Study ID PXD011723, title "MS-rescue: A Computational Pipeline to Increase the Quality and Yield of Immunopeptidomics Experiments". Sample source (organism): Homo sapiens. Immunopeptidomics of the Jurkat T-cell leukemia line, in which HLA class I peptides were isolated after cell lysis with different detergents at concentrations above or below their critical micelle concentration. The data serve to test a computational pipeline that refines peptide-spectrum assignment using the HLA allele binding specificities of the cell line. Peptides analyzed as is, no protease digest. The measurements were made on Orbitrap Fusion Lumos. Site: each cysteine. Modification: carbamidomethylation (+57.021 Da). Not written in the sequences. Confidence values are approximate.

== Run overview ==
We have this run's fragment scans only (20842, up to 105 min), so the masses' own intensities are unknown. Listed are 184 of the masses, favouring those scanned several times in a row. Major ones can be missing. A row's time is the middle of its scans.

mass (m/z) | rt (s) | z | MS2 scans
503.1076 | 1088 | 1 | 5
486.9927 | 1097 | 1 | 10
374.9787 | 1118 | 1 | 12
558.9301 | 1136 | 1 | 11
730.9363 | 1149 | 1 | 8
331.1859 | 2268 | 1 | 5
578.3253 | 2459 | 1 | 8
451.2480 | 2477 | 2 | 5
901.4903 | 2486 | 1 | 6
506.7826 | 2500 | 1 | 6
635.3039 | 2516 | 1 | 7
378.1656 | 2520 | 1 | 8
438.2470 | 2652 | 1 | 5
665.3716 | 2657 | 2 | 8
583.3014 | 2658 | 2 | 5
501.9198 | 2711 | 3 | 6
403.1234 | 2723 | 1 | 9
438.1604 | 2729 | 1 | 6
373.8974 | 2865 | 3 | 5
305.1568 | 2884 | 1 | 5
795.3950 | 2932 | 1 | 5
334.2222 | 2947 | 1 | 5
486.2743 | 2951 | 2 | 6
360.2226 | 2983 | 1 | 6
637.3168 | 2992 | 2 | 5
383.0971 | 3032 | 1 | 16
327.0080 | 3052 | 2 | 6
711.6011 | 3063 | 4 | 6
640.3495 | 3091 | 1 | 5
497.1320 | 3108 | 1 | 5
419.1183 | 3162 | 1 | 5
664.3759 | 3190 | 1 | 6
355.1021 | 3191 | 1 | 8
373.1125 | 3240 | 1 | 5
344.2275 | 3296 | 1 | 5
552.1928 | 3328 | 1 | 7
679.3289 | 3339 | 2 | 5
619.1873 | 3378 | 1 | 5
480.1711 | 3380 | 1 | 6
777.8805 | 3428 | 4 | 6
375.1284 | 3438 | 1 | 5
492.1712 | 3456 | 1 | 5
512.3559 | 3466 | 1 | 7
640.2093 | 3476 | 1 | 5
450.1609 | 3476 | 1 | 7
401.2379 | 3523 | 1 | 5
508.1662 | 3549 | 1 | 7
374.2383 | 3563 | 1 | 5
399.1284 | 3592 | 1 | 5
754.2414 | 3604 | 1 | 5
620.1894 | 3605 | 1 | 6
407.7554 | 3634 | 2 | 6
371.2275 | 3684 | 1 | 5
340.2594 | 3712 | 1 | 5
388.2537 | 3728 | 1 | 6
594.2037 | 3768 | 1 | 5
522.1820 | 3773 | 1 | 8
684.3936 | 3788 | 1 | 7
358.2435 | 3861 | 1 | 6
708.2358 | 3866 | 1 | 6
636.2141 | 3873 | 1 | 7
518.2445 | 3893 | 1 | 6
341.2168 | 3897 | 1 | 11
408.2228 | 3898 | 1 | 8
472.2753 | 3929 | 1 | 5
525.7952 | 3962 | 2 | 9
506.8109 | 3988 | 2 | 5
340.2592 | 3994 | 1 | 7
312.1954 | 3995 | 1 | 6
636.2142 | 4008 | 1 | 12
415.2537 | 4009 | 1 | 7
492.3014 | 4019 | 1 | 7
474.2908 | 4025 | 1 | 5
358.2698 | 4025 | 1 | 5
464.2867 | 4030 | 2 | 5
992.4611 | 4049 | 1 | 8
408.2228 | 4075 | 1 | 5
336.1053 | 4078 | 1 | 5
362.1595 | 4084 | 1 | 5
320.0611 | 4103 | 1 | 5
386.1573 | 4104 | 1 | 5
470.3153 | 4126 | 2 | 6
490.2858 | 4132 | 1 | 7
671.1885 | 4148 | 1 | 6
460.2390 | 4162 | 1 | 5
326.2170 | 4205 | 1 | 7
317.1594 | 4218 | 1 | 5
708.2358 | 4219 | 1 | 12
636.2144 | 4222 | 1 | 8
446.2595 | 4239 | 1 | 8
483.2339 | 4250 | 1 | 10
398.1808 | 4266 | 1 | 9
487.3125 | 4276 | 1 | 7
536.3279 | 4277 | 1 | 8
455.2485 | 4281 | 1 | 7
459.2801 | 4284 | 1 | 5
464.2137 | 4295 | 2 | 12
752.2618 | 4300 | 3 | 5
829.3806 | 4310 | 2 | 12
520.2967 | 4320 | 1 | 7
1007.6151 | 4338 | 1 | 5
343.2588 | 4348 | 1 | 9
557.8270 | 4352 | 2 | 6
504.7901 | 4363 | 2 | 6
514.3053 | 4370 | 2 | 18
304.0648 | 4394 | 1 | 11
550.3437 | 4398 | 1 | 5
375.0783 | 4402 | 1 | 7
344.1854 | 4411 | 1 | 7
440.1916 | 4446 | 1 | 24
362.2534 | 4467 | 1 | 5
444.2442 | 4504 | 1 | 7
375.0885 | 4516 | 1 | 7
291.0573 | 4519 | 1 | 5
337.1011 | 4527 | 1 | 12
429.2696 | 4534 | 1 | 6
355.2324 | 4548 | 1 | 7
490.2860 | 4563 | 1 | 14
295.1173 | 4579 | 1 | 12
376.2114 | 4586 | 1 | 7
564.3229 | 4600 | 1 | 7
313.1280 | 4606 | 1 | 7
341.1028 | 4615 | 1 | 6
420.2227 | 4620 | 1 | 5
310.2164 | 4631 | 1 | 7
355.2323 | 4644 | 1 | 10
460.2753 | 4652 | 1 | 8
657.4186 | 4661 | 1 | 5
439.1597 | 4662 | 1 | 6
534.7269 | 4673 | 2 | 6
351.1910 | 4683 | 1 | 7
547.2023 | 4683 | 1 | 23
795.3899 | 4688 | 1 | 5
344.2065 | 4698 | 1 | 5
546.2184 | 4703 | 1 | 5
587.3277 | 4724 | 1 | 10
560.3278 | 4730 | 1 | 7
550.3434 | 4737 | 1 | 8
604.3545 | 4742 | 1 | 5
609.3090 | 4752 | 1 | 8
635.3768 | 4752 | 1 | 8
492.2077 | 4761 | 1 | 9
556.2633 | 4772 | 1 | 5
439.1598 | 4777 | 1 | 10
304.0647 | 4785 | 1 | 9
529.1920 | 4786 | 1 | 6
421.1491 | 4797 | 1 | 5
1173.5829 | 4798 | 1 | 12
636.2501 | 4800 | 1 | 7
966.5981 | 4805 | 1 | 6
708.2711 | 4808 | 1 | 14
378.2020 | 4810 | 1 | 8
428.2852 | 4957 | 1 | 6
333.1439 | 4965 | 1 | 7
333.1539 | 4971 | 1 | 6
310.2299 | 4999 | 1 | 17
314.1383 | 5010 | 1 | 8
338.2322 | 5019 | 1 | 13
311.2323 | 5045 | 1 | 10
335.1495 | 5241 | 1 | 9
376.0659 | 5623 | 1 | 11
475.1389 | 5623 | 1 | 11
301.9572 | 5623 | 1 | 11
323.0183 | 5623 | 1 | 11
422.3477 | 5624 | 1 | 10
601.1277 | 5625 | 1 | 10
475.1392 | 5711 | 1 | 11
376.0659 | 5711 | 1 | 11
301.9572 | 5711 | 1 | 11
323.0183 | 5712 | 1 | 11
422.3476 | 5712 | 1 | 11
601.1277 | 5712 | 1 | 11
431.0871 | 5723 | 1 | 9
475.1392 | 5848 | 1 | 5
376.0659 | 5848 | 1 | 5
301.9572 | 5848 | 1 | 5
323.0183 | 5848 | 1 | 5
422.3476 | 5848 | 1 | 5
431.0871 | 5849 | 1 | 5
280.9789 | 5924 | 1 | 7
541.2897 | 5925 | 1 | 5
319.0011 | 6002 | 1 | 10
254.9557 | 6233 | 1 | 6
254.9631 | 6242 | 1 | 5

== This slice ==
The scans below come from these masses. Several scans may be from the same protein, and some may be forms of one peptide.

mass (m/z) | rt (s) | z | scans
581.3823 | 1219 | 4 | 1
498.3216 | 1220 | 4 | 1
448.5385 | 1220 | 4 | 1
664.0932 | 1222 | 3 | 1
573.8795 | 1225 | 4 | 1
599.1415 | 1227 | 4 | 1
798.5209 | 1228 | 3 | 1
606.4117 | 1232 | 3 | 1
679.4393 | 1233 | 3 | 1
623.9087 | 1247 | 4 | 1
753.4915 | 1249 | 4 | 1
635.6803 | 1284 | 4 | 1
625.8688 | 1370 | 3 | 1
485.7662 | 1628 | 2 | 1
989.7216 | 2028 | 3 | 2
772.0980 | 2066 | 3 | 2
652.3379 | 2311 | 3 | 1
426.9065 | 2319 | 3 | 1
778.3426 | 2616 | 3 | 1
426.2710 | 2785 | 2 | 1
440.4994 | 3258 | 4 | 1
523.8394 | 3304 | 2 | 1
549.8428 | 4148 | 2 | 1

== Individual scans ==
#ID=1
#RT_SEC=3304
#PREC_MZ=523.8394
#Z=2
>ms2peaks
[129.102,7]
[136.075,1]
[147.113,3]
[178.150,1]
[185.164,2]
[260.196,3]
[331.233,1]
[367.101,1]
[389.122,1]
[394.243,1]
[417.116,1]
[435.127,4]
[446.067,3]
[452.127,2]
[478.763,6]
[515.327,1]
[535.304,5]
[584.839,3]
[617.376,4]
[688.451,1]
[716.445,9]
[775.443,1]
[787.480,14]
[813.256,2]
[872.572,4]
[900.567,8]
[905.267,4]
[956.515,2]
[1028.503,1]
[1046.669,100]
Proposed sequence: RLYALVALK [98%]
Source protein: tRNA (guanosine(18)-2'-O)-methyltransferase TARBP1 (TARBP1, Q13395)
Assigned peaks: 129.10 (y1-H2O), 136.08 (immonium Y), 147.11 (y1), 260.20 (y2), 331.23 (y3), 394.24 (b7++), 515.33 (precursor-NH3++), 617.38 (b5), 688.45 (a6), 716.45 (b6), 787.48 (b7), 872.57 (a8), 900.57 (b8), 1046.67 (precursor)

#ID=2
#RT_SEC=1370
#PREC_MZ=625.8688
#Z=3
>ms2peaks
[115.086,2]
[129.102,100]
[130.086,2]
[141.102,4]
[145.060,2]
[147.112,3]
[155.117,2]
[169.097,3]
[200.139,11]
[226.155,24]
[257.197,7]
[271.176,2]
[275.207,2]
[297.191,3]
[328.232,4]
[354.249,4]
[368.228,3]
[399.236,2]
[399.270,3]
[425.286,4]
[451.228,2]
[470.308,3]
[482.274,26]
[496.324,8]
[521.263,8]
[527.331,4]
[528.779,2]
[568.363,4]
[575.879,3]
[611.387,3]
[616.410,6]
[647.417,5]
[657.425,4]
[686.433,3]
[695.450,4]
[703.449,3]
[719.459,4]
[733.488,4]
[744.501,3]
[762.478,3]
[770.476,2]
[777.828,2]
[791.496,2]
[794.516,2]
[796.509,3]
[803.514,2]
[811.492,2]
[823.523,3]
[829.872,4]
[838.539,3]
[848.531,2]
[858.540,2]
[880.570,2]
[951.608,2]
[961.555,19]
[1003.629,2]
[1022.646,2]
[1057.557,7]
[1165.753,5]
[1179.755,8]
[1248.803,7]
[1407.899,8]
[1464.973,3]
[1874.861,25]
Proposed sequence: not identified

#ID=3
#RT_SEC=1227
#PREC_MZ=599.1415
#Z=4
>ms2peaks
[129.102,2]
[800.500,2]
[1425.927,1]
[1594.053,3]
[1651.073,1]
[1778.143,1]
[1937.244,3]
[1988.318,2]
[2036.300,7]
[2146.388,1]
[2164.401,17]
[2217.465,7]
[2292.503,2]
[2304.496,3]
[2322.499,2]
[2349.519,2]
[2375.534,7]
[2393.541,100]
Proposed sequence: TKKVAKSPKKAKVAKPKKAAKSA [90%]
Source protein: Histone H1.2 (H1-2, P16403)
Assigned peaks: 800.50 (y8), 1425.93 (y14), 1594.05 (b15), 1651.07 (y16), 1937.24 (y19), 2036.30 (y20), 2146.39 (y21-H2O), 2164.40 (y21), 2217.47 (b21), 2292.50 (y22), 2304.50 (b22), 2393.54 (precursor)

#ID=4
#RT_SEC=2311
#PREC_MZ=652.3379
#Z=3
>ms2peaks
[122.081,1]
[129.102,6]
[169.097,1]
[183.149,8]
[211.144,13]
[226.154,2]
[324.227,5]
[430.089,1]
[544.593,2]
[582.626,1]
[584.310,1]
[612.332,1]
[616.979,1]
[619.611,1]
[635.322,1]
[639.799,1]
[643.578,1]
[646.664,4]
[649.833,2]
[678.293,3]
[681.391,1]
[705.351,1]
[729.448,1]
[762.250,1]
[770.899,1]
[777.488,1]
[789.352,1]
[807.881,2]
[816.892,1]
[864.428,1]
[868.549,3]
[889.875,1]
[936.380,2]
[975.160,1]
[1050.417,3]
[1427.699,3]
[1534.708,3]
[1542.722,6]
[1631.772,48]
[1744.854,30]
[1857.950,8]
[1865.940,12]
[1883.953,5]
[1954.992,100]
Proposed sequence: PLLPKEVKNEESEKEDA [99%]
Source protein: Large ribosomal subunit protein uL1m (MRPL1, Q9BYD6)
Assigned peaks: 183.15 (a2), 211.14 (b2), 226.15 (int PK), 324.23 (b3), 544.59 (y14+++), 646.66 (precursor-NH3+++), 678.29 (y6), 777.49 (b7), 807.88 (y14-NH3++), 864.43 (y15-NH3++), 936.38 (y8), 1050.42 (y9), 1534.71 (y13), 1631.77 (y14), 1744.85 (y15), 1857.95 (y16), 1865.94 (b16), 1954.99 (precursor)

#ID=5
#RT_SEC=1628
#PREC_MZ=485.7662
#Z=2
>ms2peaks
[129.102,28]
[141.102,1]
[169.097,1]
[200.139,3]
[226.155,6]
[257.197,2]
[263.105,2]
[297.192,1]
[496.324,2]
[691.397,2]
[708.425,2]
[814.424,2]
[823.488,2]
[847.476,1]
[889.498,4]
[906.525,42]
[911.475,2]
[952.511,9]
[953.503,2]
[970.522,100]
Proposed sequence: unassigned

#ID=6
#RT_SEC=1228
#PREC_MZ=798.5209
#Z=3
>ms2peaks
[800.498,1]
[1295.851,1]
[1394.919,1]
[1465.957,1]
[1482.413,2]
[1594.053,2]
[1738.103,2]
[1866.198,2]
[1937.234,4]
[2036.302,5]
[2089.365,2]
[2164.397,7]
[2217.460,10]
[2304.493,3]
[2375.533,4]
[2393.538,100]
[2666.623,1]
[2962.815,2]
The same neutral mass as scan 3, in a different charge state and at about the same time. Shared peaks include scan 3's b15, b21, b22, y8, y19, y20 and y21.
Proposed sequence: TKKVAKSPKKAKVAKPKKAAKSA [99%]
Source protein: Histone H1.2 (H1-2, P16403)
Assigned peaks: 800.50 (y8), 1295.85 (b12), 1394.92 (b13), 1465.96 (b14), 1594.05 (b15), 1738.10 (y17), 1866.20 (y18), 1937.23 (y19), 2036.30 (y20), 2089.37 (b20), 2164.40 (y21), 2217.46 (b21), 2304.49 (b22), 2393.54 (precursor)

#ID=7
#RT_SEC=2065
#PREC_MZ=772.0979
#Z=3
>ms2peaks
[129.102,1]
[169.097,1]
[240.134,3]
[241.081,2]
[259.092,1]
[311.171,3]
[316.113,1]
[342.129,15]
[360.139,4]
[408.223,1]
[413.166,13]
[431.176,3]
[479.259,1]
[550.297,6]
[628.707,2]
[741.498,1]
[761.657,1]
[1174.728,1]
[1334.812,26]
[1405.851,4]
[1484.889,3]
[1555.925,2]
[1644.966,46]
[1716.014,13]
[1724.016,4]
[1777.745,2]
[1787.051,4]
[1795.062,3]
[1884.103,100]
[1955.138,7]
Proposed sequence: (ac)-SETAPAAPAAAPPAEKAPVKKKAA [90%]
Source protein: Histone H1.2 (H1-2, P16403)
Assigned peaks: 169.10 (int AP), 240.13 (int APA), 241.08 (b2-H2O), 259.09 (b2), 311.17 (int APAA), 342.13 (b3-H2O), 360.14 (b3), 408.22 (int PAAPA), 413.17 (b4-H2O), 431.18 (b4), 479.26 (int PAAPAA), 741.50 (y7), 1334.81 (y13), 1405.85 (y14), 1644.97 (y17), 1716.01 (y18), 1787.05 (y19), 1884.10 (y20), 1955.14 (y21)

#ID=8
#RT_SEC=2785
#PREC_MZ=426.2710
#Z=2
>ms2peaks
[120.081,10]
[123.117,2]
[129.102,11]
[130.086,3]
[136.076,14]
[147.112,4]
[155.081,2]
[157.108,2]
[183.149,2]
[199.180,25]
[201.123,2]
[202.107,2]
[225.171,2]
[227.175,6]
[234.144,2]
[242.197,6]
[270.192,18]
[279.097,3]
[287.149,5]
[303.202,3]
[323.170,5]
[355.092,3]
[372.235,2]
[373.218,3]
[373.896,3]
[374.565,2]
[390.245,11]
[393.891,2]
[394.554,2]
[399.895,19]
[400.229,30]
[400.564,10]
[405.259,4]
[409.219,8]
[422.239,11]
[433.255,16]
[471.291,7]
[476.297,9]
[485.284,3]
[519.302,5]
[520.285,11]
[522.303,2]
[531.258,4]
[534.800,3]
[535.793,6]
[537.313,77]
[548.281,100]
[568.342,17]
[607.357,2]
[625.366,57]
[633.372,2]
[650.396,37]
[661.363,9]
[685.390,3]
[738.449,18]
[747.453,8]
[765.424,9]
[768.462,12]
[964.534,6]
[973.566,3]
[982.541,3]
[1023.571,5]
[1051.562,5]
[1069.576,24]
Proposed sequence: ILGPPAVGK [99%]
Source protein: Adenylate kinase 7 (AK7, Q96M32)
Assigned peaks: 129.10 (y1-H2O), 130.09 (y1-NH3), 147.11 (y1), 199.18 (a2), 227.18 (b2), 303.20 (y3), 471.29 (y5), 568.34 (y6), 625.37 (y7), 738.45 (y8)

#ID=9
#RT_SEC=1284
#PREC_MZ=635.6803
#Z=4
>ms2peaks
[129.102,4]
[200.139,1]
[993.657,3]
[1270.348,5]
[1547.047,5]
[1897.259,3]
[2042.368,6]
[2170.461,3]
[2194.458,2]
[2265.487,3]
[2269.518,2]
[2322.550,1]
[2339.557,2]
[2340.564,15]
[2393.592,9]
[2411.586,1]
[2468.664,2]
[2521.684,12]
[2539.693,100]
Proposed sequence: AKAVKPKAAKPKVVKPKKAAPKKK [90%]
Source protein: Histone H1.2 (H1-2, P16403)
Assigned peaks: 129.10 (y1-H2O), 200.14 (b2), 993.66 (b10), 1270.35 (precursor++), 1547.05 (y14), 2042.37 (y19), 2170.46 (y20), 2265.49 (b22), 2269.52 (y21), 2340.56 (y22), 2393.59 (b23), 2468.66 (y23), 2539.69 (precursor)

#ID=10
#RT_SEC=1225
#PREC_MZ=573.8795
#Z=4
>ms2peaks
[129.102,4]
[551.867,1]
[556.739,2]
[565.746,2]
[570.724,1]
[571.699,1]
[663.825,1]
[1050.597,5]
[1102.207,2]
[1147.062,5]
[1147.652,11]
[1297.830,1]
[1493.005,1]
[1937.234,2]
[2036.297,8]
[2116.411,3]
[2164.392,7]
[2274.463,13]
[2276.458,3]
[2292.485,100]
Relative to scan 3, this peptide measures about 101.05 Da lighter. Shared peaks include scan 3's y19, y20 and y21. Moved by the same mass: scan 3's b15 to 1493.01 (b14 here), b21 to 2116.41 (b20 here).
Proposed sequence: KKVAKSPKKAKVAKPKKAAKSA [90%]
Source protein: Histone H1.2 (H1-2, P16403)
Assigned peaks: 129.10 (b2++), 1297.83 (y13), 1493.01 (b14), 1937.23 (y19), 2036.30 (y20), 2116.41 (b20), 2164.39 (y21), 2292.49 (precursor)

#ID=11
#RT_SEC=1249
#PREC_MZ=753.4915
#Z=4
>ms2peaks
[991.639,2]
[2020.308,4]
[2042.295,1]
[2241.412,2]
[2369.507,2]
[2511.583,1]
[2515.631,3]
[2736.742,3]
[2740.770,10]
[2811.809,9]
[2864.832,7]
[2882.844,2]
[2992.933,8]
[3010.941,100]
Proposed sequence: unidentified

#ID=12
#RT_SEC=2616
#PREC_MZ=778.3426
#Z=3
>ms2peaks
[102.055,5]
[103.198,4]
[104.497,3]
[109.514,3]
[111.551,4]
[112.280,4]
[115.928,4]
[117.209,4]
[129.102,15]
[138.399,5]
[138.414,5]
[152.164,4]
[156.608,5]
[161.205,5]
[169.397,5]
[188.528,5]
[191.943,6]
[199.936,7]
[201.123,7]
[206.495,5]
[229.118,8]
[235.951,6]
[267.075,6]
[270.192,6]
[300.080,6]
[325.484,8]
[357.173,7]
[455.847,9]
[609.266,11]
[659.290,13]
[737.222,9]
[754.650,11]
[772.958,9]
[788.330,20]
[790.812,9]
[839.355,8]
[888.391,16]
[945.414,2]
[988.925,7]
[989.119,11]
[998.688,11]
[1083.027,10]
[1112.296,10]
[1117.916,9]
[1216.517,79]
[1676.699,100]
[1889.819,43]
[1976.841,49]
Proposed sequence: LDQSNVTEETPEGEEHHPVAD [90%]
Source protein: SERPINE1 mRNA-binding protein 1 (SERBP1, Q8NC51)
Assigned peaks: 102.06 (immonium E), 201.12 (a2), 229.12 (b2), 357.17 (b3), 659.29 (y12++), 788.33 (y14++), 888.39 (y16++), 945.41 (y17++), 988.93 (y18++), 1216.52 (y11), 1676.70 (y15), 1889.82 (y17), 1976.84 (y18)

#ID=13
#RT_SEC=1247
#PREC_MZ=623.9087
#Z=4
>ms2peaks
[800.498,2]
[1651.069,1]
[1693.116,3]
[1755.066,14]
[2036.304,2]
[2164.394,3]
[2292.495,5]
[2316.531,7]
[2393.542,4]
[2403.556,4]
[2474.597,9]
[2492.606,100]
Against scan 6, the neutral mass is about 99.06 Da heavier. Recurring here: that scan's y8, y20 and y21. Moved by the same mass: scan 6's b15 to 1693.12 (b16 here), b21 to 2316.53 (b22 here), b22 to 2403.56 (b23 here).
Proposed sequence: VTKKVAKSPKKAKVAKPKKAAKSA [90%]
Source protein: Histone H1.2 (H1-2, P16403)
Assigned peaks: 800.50 (y8), 1651.07 (y16), 1693.12 (b16), 2036.30 (y20), 2164.39 (y21), 2292.50 (y22), 2316.53 (b22), 2393.54 (y23), 2403.56 (b23), 2492.61 (precursor)

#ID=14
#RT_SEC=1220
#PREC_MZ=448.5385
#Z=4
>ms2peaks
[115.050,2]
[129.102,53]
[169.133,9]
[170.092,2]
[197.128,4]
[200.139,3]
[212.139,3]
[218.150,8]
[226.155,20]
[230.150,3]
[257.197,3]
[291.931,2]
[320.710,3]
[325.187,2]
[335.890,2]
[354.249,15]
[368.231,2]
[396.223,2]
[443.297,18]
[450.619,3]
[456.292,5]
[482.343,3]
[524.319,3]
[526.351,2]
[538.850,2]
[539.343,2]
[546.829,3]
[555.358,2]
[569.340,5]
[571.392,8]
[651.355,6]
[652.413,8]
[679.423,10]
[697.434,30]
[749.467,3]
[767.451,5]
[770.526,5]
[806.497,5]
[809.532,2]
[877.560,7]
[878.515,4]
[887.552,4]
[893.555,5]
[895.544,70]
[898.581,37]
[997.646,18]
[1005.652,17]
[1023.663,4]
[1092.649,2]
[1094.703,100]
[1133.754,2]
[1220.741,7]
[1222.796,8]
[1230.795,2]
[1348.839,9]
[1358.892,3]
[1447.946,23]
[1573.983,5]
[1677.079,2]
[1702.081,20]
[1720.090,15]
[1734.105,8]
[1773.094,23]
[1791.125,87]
Proposed sequence: GGTKPKKPVGAAKKPKKA [99%]
Source protein: Histone H1.2 (H1-2, P16403)
Assigned peaks: 115.05 (b2), 169.13 (int PV-CO), 197.13 (int PV), 200.14 (y2-H2O), 212.14 (int TK-H2O), 218.15 (y2), 226.16 (int KP), 230.15 (int TK), 257.20 (int KK), 325.19 (int PVGA), 354.25 (int KPK), 396.22 (int PVGAA), 443.30 (y4), 482.34 (int KPKK), 524.32 (int PVGAAK), 539.34 (y11-NH3++), 546.83 (b12++), 569.34 (b6), 571.39 (y5), 679.42 (b7-H2O), 697.43 (b7), 770.53 (y7), 893.56 (b9), 898.58 (y9), 997.65 (y10), 1092.65 (b12), 1094.70 (y11), 1220.74 (b13), 1222.80 (y12), 1348.84 (b14), 1447.95 (y14), 1573.98 (b16), 1677.08 (y16), 1702.08 (b17), 1734.11 (y17), 1791.13 (precursor)

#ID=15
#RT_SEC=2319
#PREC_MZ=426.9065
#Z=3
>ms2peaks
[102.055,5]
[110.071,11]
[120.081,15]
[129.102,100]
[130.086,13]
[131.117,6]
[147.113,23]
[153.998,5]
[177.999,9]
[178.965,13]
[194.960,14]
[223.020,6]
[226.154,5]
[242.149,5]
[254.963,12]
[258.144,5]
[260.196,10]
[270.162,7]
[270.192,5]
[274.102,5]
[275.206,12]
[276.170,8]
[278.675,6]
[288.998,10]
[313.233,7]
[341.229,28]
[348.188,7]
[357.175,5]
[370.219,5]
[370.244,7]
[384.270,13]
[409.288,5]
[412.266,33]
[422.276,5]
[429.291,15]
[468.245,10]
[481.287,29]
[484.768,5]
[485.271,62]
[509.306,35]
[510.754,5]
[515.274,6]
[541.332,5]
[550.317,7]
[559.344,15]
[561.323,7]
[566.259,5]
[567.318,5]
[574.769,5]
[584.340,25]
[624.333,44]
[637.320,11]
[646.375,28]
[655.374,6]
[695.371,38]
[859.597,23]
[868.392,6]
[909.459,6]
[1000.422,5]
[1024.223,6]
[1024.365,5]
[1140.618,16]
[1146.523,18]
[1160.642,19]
Proposed sequence: KLQDVADSFKK [99%]
Source protein: RANBP2-like and GRIP domain-containing protein 1 (RGPD1, P0DJD0) (or a close relative)
Assigned peaks: 120.08 (immonium F), 129.10 (y1-H2O), 130.09 (y1-NH3), 147.11 (y1), 274.10 (int ADS), 275.21 (y2), 348.19 (y6++), 357.18 (int LQD), 370.24 (b3), 422.28 (y3), 468.25 (b4-NH3), 485.27 (b4), 509.31 (y4), 510.75 (y9-NH3++), 567.32 (b5-NH3), 584.34 (b5), 624.33 (y5), 655.37 (b6), 695.37 (y6), 909.46 (y8)

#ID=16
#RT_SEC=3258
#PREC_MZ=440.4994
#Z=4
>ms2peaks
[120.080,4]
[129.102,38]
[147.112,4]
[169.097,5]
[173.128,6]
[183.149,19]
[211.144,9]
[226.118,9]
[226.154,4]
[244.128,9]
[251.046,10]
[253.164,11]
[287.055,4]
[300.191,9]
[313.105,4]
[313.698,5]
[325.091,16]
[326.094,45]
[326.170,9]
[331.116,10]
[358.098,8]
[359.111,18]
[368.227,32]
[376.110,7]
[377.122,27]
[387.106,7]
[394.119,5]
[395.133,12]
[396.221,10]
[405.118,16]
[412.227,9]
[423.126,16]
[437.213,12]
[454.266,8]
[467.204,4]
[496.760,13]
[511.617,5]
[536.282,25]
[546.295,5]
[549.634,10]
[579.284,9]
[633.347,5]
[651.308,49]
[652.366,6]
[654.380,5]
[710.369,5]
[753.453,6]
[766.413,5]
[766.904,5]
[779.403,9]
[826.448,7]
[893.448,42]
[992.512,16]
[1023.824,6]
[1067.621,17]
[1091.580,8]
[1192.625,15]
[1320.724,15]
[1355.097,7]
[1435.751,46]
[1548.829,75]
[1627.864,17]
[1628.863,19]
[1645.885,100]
Proposed sequence: IPLDKTVVNKDVFRD [99%]
Source protein: Large ribosomal subunit protein eL27 (RPL27, P61353)
Assigned peaks: 120.08 (immonium F), 183.15 (a2), 211.14 (b2), 244.13 (int DK), 300.19 (int TVV), 326.17 (int PLD), 412.23 (y14++++), 437.21 (y3), 454.27 (int PLDK), 496.76 (y8++), 536.28 (y4), 546.30 (y9++), 651.31 (y5), 654.38 (int PLDKTV), 766.41 (y13-NH3++), 779.40 (y6), 893.45 (y7), 992.51 (y8), 1091.58 (y9), 1192.63 (y10), 1320.72 (y11), 1435.75 (y12), 1548.83 (y13), 1627.86 (y14-H2O), 1628.86 (y14-NH3), 1645.89 (y14)

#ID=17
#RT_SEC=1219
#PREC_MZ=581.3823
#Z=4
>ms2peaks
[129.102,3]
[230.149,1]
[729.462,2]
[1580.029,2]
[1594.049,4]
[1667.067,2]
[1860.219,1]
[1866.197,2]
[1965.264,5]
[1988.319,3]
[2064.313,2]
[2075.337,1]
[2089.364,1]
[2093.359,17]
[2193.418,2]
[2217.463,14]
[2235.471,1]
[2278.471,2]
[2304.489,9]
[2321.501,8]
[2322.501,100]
Compared with scan 3, this peptide measures about 71.04 Da lighter. Shared peaks include scan 3's b15 and b21. Shifted by that mass: that scan's y8 to 729.46 (y7 here), y16 to 1580.03 (y15 here), y19 to 1866.20 (y18 here), y20 to 1965.26 (y19 here), y21 to 2093.36 (y20 here).
Proposed sequence: TKKVAKSPKKAKVAKPKKAAKS [90%]
Source protein: Histone H1.2 (H1-2, P16403)
Assigned peaks: 230.15 (b2), 729.46 (y7), 1580.03 (y15), 1594.05 (b15), 1667.07 (y16), 1866.20 (y18), 1965.26 (y19), 2075.34 (y20-H2O), 2089.36 (b20), 2093.36 (y20), 2217.46 (b21), 2322.50 (precursor)

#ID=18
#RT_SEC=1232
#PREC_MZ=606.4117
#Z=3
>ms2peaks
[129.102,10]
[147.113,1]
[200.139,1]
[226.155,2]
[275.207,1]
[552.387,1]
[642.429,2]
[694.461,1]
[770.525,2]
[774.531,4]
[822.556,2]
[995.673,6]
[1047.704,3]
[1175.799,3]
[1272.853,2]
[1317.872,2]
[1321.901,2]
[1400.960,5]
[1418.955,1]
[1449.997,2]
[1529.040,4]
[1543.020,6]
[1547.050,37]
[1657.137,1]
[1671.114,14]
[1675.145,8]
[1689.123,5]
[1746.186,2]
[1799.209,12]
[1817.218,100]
Relative to scan 9, this peptide measures about 722.48 Da lighter. The peaks in common include that scan's y14. Shifted by that mass: that scan's b22 to 1543.02 (b15 here), b23 to 1671.11 (b16 here), y23 to 1746.19 (y16 here).
Proposed sequence: AAKPKVVKPKKAAPKKK [99%]
Source protein: Histone H1.2 (H1-2, P16403)
Assigned peaks: 129.10 (y1-H2O), 147.11 (y1), 275.21 (y2), 552.39 (int PKVVK), 642.43 (y6), 694.46 (b7), 770.53 (y7), 822.56 (b8), 995.67 (y9), 1047.70 (b10), 1175.80 (b11), 1317.87 (b13), 1321.90 (y12), 1450.00 (y13), 1543.02 (b15), 1547.05 (y14), 1671.11 (b16), 1675.15 (y15), 1746.19 (y16), 1817.22 (precursor)

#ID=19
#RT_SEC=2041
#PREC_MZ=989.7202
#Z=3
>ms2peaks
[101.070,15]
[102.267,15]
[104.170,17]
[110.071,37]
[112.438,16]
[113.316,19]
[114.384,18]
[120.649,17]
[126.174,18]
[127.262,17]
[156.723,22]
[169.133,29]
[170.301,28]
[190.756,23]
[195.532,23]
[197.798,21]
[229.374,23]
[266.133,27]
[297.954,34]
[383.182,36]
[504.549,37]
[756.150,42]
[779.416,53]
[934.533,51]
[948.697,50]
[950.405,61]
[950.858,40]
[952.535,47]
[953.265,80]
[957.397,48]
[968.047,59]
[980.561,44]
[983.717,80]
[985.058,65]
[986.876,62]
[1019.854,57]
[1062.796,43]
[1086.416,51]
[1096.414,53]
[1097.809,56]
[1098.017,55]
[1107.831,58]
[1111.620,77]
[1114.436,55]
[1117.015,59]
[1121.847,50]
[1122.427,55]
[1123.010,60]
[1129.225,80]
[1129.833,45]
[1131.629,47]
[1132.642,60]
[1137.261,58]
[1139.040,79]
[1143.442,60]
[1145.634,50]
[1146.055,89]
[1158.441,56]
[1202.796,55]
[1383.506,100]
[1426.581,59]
Proposed sequence: no reliable match

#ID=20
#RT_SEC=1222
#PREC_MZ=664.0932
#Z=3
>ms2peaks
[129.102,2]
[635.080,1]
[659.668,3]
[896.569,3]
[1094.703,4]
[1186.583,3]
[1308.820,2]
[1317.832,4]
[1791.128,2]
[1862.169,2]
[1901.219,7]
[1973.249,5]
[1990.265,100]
Compared with scan 14, this peptide measures about 199.13 Da heavier. Shared peaks include scan 14's y11. Moved by the same mass: scan 14's b7 to 896.57 (b9 here), b17 to 1901.22 (b19 here).
Proposed sequence: KAGGTKPKKPVGAAKKPKKA [60%]
Source protein: Histone H1.2 (H1-2, P16403), if the peptide is right
Assigned peaks: 896.57 (b9), 1094.70 (y11), 1791.13 (y18), 1862.17 (y19), 1901.22 (b19), 1990.27 (precursor)

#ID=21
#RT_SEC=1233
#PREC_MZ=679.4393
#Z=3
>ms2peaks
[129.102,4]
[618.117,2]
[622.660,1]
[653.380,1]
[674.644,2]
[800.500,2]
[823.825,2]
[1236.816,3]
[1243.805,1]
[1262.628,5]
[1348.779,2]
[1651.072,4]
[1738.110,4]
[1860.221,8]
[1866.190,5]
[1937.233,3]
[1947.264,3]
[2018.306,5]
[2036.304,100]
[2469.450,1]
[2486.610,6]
Relative to scan 10, the neutral mass is about 256.19 Da lighter. The peaks in common include scan 10's y19. Shifted by that mass: that scan's b14 to 1236.82 (b12 here), b20 to 1860.22 (b18 here).
Proposed sequence: VAKSPKKAKVAKPKKAAKSA [90%]
Source protein: Histone H1.2 (H1-2, P16403)
Assigned peaks: 800.50 (y8), 1236.82 (b12), 1651.07 (y16), 1738.11 (y17), 1860.22 (b18), 1866.19 (y18), 1937.23 (y19), 1947.26 (b19), 2036.30 (precursor)

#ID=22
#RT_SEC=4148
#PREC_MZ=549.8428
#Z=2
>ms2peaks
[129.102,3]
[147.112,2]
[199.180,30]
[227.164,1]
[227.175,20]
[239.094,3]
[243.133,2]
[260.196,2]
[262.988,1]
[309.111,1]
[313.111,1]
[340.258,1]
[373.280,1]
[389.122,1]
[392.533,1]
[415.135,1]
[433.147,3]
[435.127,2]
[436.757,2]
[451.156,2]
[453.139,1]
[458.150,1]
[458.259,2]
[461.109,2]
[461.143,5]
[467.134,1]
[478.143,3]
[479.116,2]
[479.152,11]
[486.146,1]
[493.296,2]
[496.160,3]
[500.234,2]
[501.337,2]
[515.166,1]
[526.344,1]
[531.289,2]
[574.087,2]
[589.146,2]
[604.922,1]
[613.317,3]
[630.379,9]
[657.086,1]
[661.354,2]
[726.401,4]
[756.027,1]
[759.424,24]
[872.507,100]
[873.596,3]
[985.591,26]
Proposed sequence: ILLEEQLIK [99%]
Source protein: Tyrosine-protein kinase ITK/TSK (ITK, Q08881)
Assigned peaks: 129.10 (y1-H2O), 147.11 (y1), 199.18 (a2), 227.18 (b2), 243.13 (int LE), 260.20 (y2), 340.26 (b3), 373.28 (y3), 436.76 (y7++), 493.30 (y8++), 500.23 (int LEEQ), 501.34 (y4), 630.38 (y5), 726.40 (b6), 759.42 (y6), 872.51 (y7), 985.59 (y8)

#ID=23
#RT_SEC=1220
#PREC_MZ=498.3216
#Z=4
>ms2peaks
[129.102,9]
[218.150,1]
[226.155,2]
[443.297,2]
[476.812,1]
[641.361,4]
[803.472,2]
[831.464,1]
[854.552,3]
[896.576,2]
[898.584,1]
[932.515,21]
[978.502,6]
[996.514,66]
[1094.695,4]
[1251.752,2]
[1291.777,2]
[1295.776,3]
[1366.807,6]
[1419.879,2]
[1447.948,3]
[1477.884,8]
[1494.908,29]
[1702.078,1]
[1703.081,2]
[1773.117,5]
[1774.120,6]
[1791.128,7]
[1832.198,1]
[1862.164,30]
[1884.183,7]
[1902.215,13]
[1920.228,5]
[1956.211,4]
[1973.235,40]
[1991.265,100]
Compared with scan 14, the neutral mass is about 199.13 Da heavier. Recurring here: that scan's y2, y4, y9, y11 and y14. Shifted by that mass: that scan's b12 to 1291.78 (b14 here), b13 to 1419.88 (b15 here), b16 to 1773.12 (b18 here).
Proposed sequence: KAGGTKPKKPVGAAKKPKKA [90%]
Source protein: Histone H1.2 (H1-2, P16403)
Assigned peaks: 218.15 (y2), 443.30 (y4), 898.58 (y9), 1094.70 (y11), 1291.78 (b14), 1419.88 (b15), 1447.95 (y14), 1773.12 (b18), 1774.12 (b18 iso1), 1791.13 (y18), 1862.16 (y19), 1884.18 (b19-NH3)

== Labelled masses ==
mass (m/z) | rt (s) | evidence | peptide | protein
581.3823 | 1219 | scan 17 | TKKVAKSPKKAKVAKPKKAAKS | H1-2
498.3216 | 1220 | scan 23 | KAGGTKPKKPVGAAKKPKKA | H1-2
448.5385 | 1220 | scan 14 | GGTKPKKPVGAAKKPKKA | H1-2
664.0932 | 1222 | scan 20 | KAGGTKPKKPVGAAKKPKKA (uncertain) | H1-2, if the peptide is right
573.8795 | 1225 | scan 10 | KKVAKSPKKAKVAKPKKAAKSA | H1-2
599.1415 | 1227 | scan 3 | TKKVAKSPKKAKVAKPKKAAKSA | H1-2
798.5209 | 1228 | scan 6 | TKKVAKSPKKAKVAKPKKAAKSA | H1-2
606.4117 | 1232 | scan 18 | AAKPKVVKPKKAAPKKK | H1-2
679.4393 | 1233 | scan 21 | VAKSPKKAKVAKPKKAAKSA | H1-2
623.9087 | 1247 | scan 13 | VTKKVAKSPKKAKVAKPKKAAKSA | H1-2
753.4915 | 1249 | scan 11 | not assigned | -
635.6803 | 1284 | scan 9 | AKAVKPKAAKPKVVKPKKAAPKKK | H1-2
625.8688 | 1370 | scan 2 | not assigned | -
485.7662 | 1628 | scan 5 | not assigned | -
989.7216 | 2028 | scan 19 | not assigned | -
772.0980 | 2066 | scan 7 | (ac)-SETAPAAPAAAPPAEKAPVKKKAA | H1-2
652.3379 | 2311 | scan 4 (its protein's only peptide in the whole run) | PLLPKEVKNEESEKEDA | MRPL1 (rests on one peptide)
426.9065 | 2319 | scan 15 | KLQDVADSFKK | RGPD1 (or a close relative)
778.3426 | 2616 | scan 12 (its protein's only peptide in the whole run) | LDQSNVTEETPEGEEHHPVAD | SERBP1 (rests on one peptide)
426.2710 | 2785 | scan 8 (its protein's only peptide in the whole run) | ILGPPAVGK | AK7 (rests on one peptide)
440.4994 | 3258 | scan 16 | IPLDKTVVNKDVFRD | RPL27
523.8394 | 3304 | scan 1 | RLYALVALK | TARBP1
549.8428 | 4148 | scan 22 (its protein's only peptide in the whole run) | ILLEEQLIK | ITK (rests on one peptide)

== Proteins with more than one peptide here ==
- Scans 3, 6, 7, 9, 10, 13, 14, 17, 18, 21 and 23: 10 peptides of Histone H1.2 (H1-2, P16403). These scans cover residues 2-25, 122-141 and 166-213 of its 213 residues. Scan 20 may belong here too.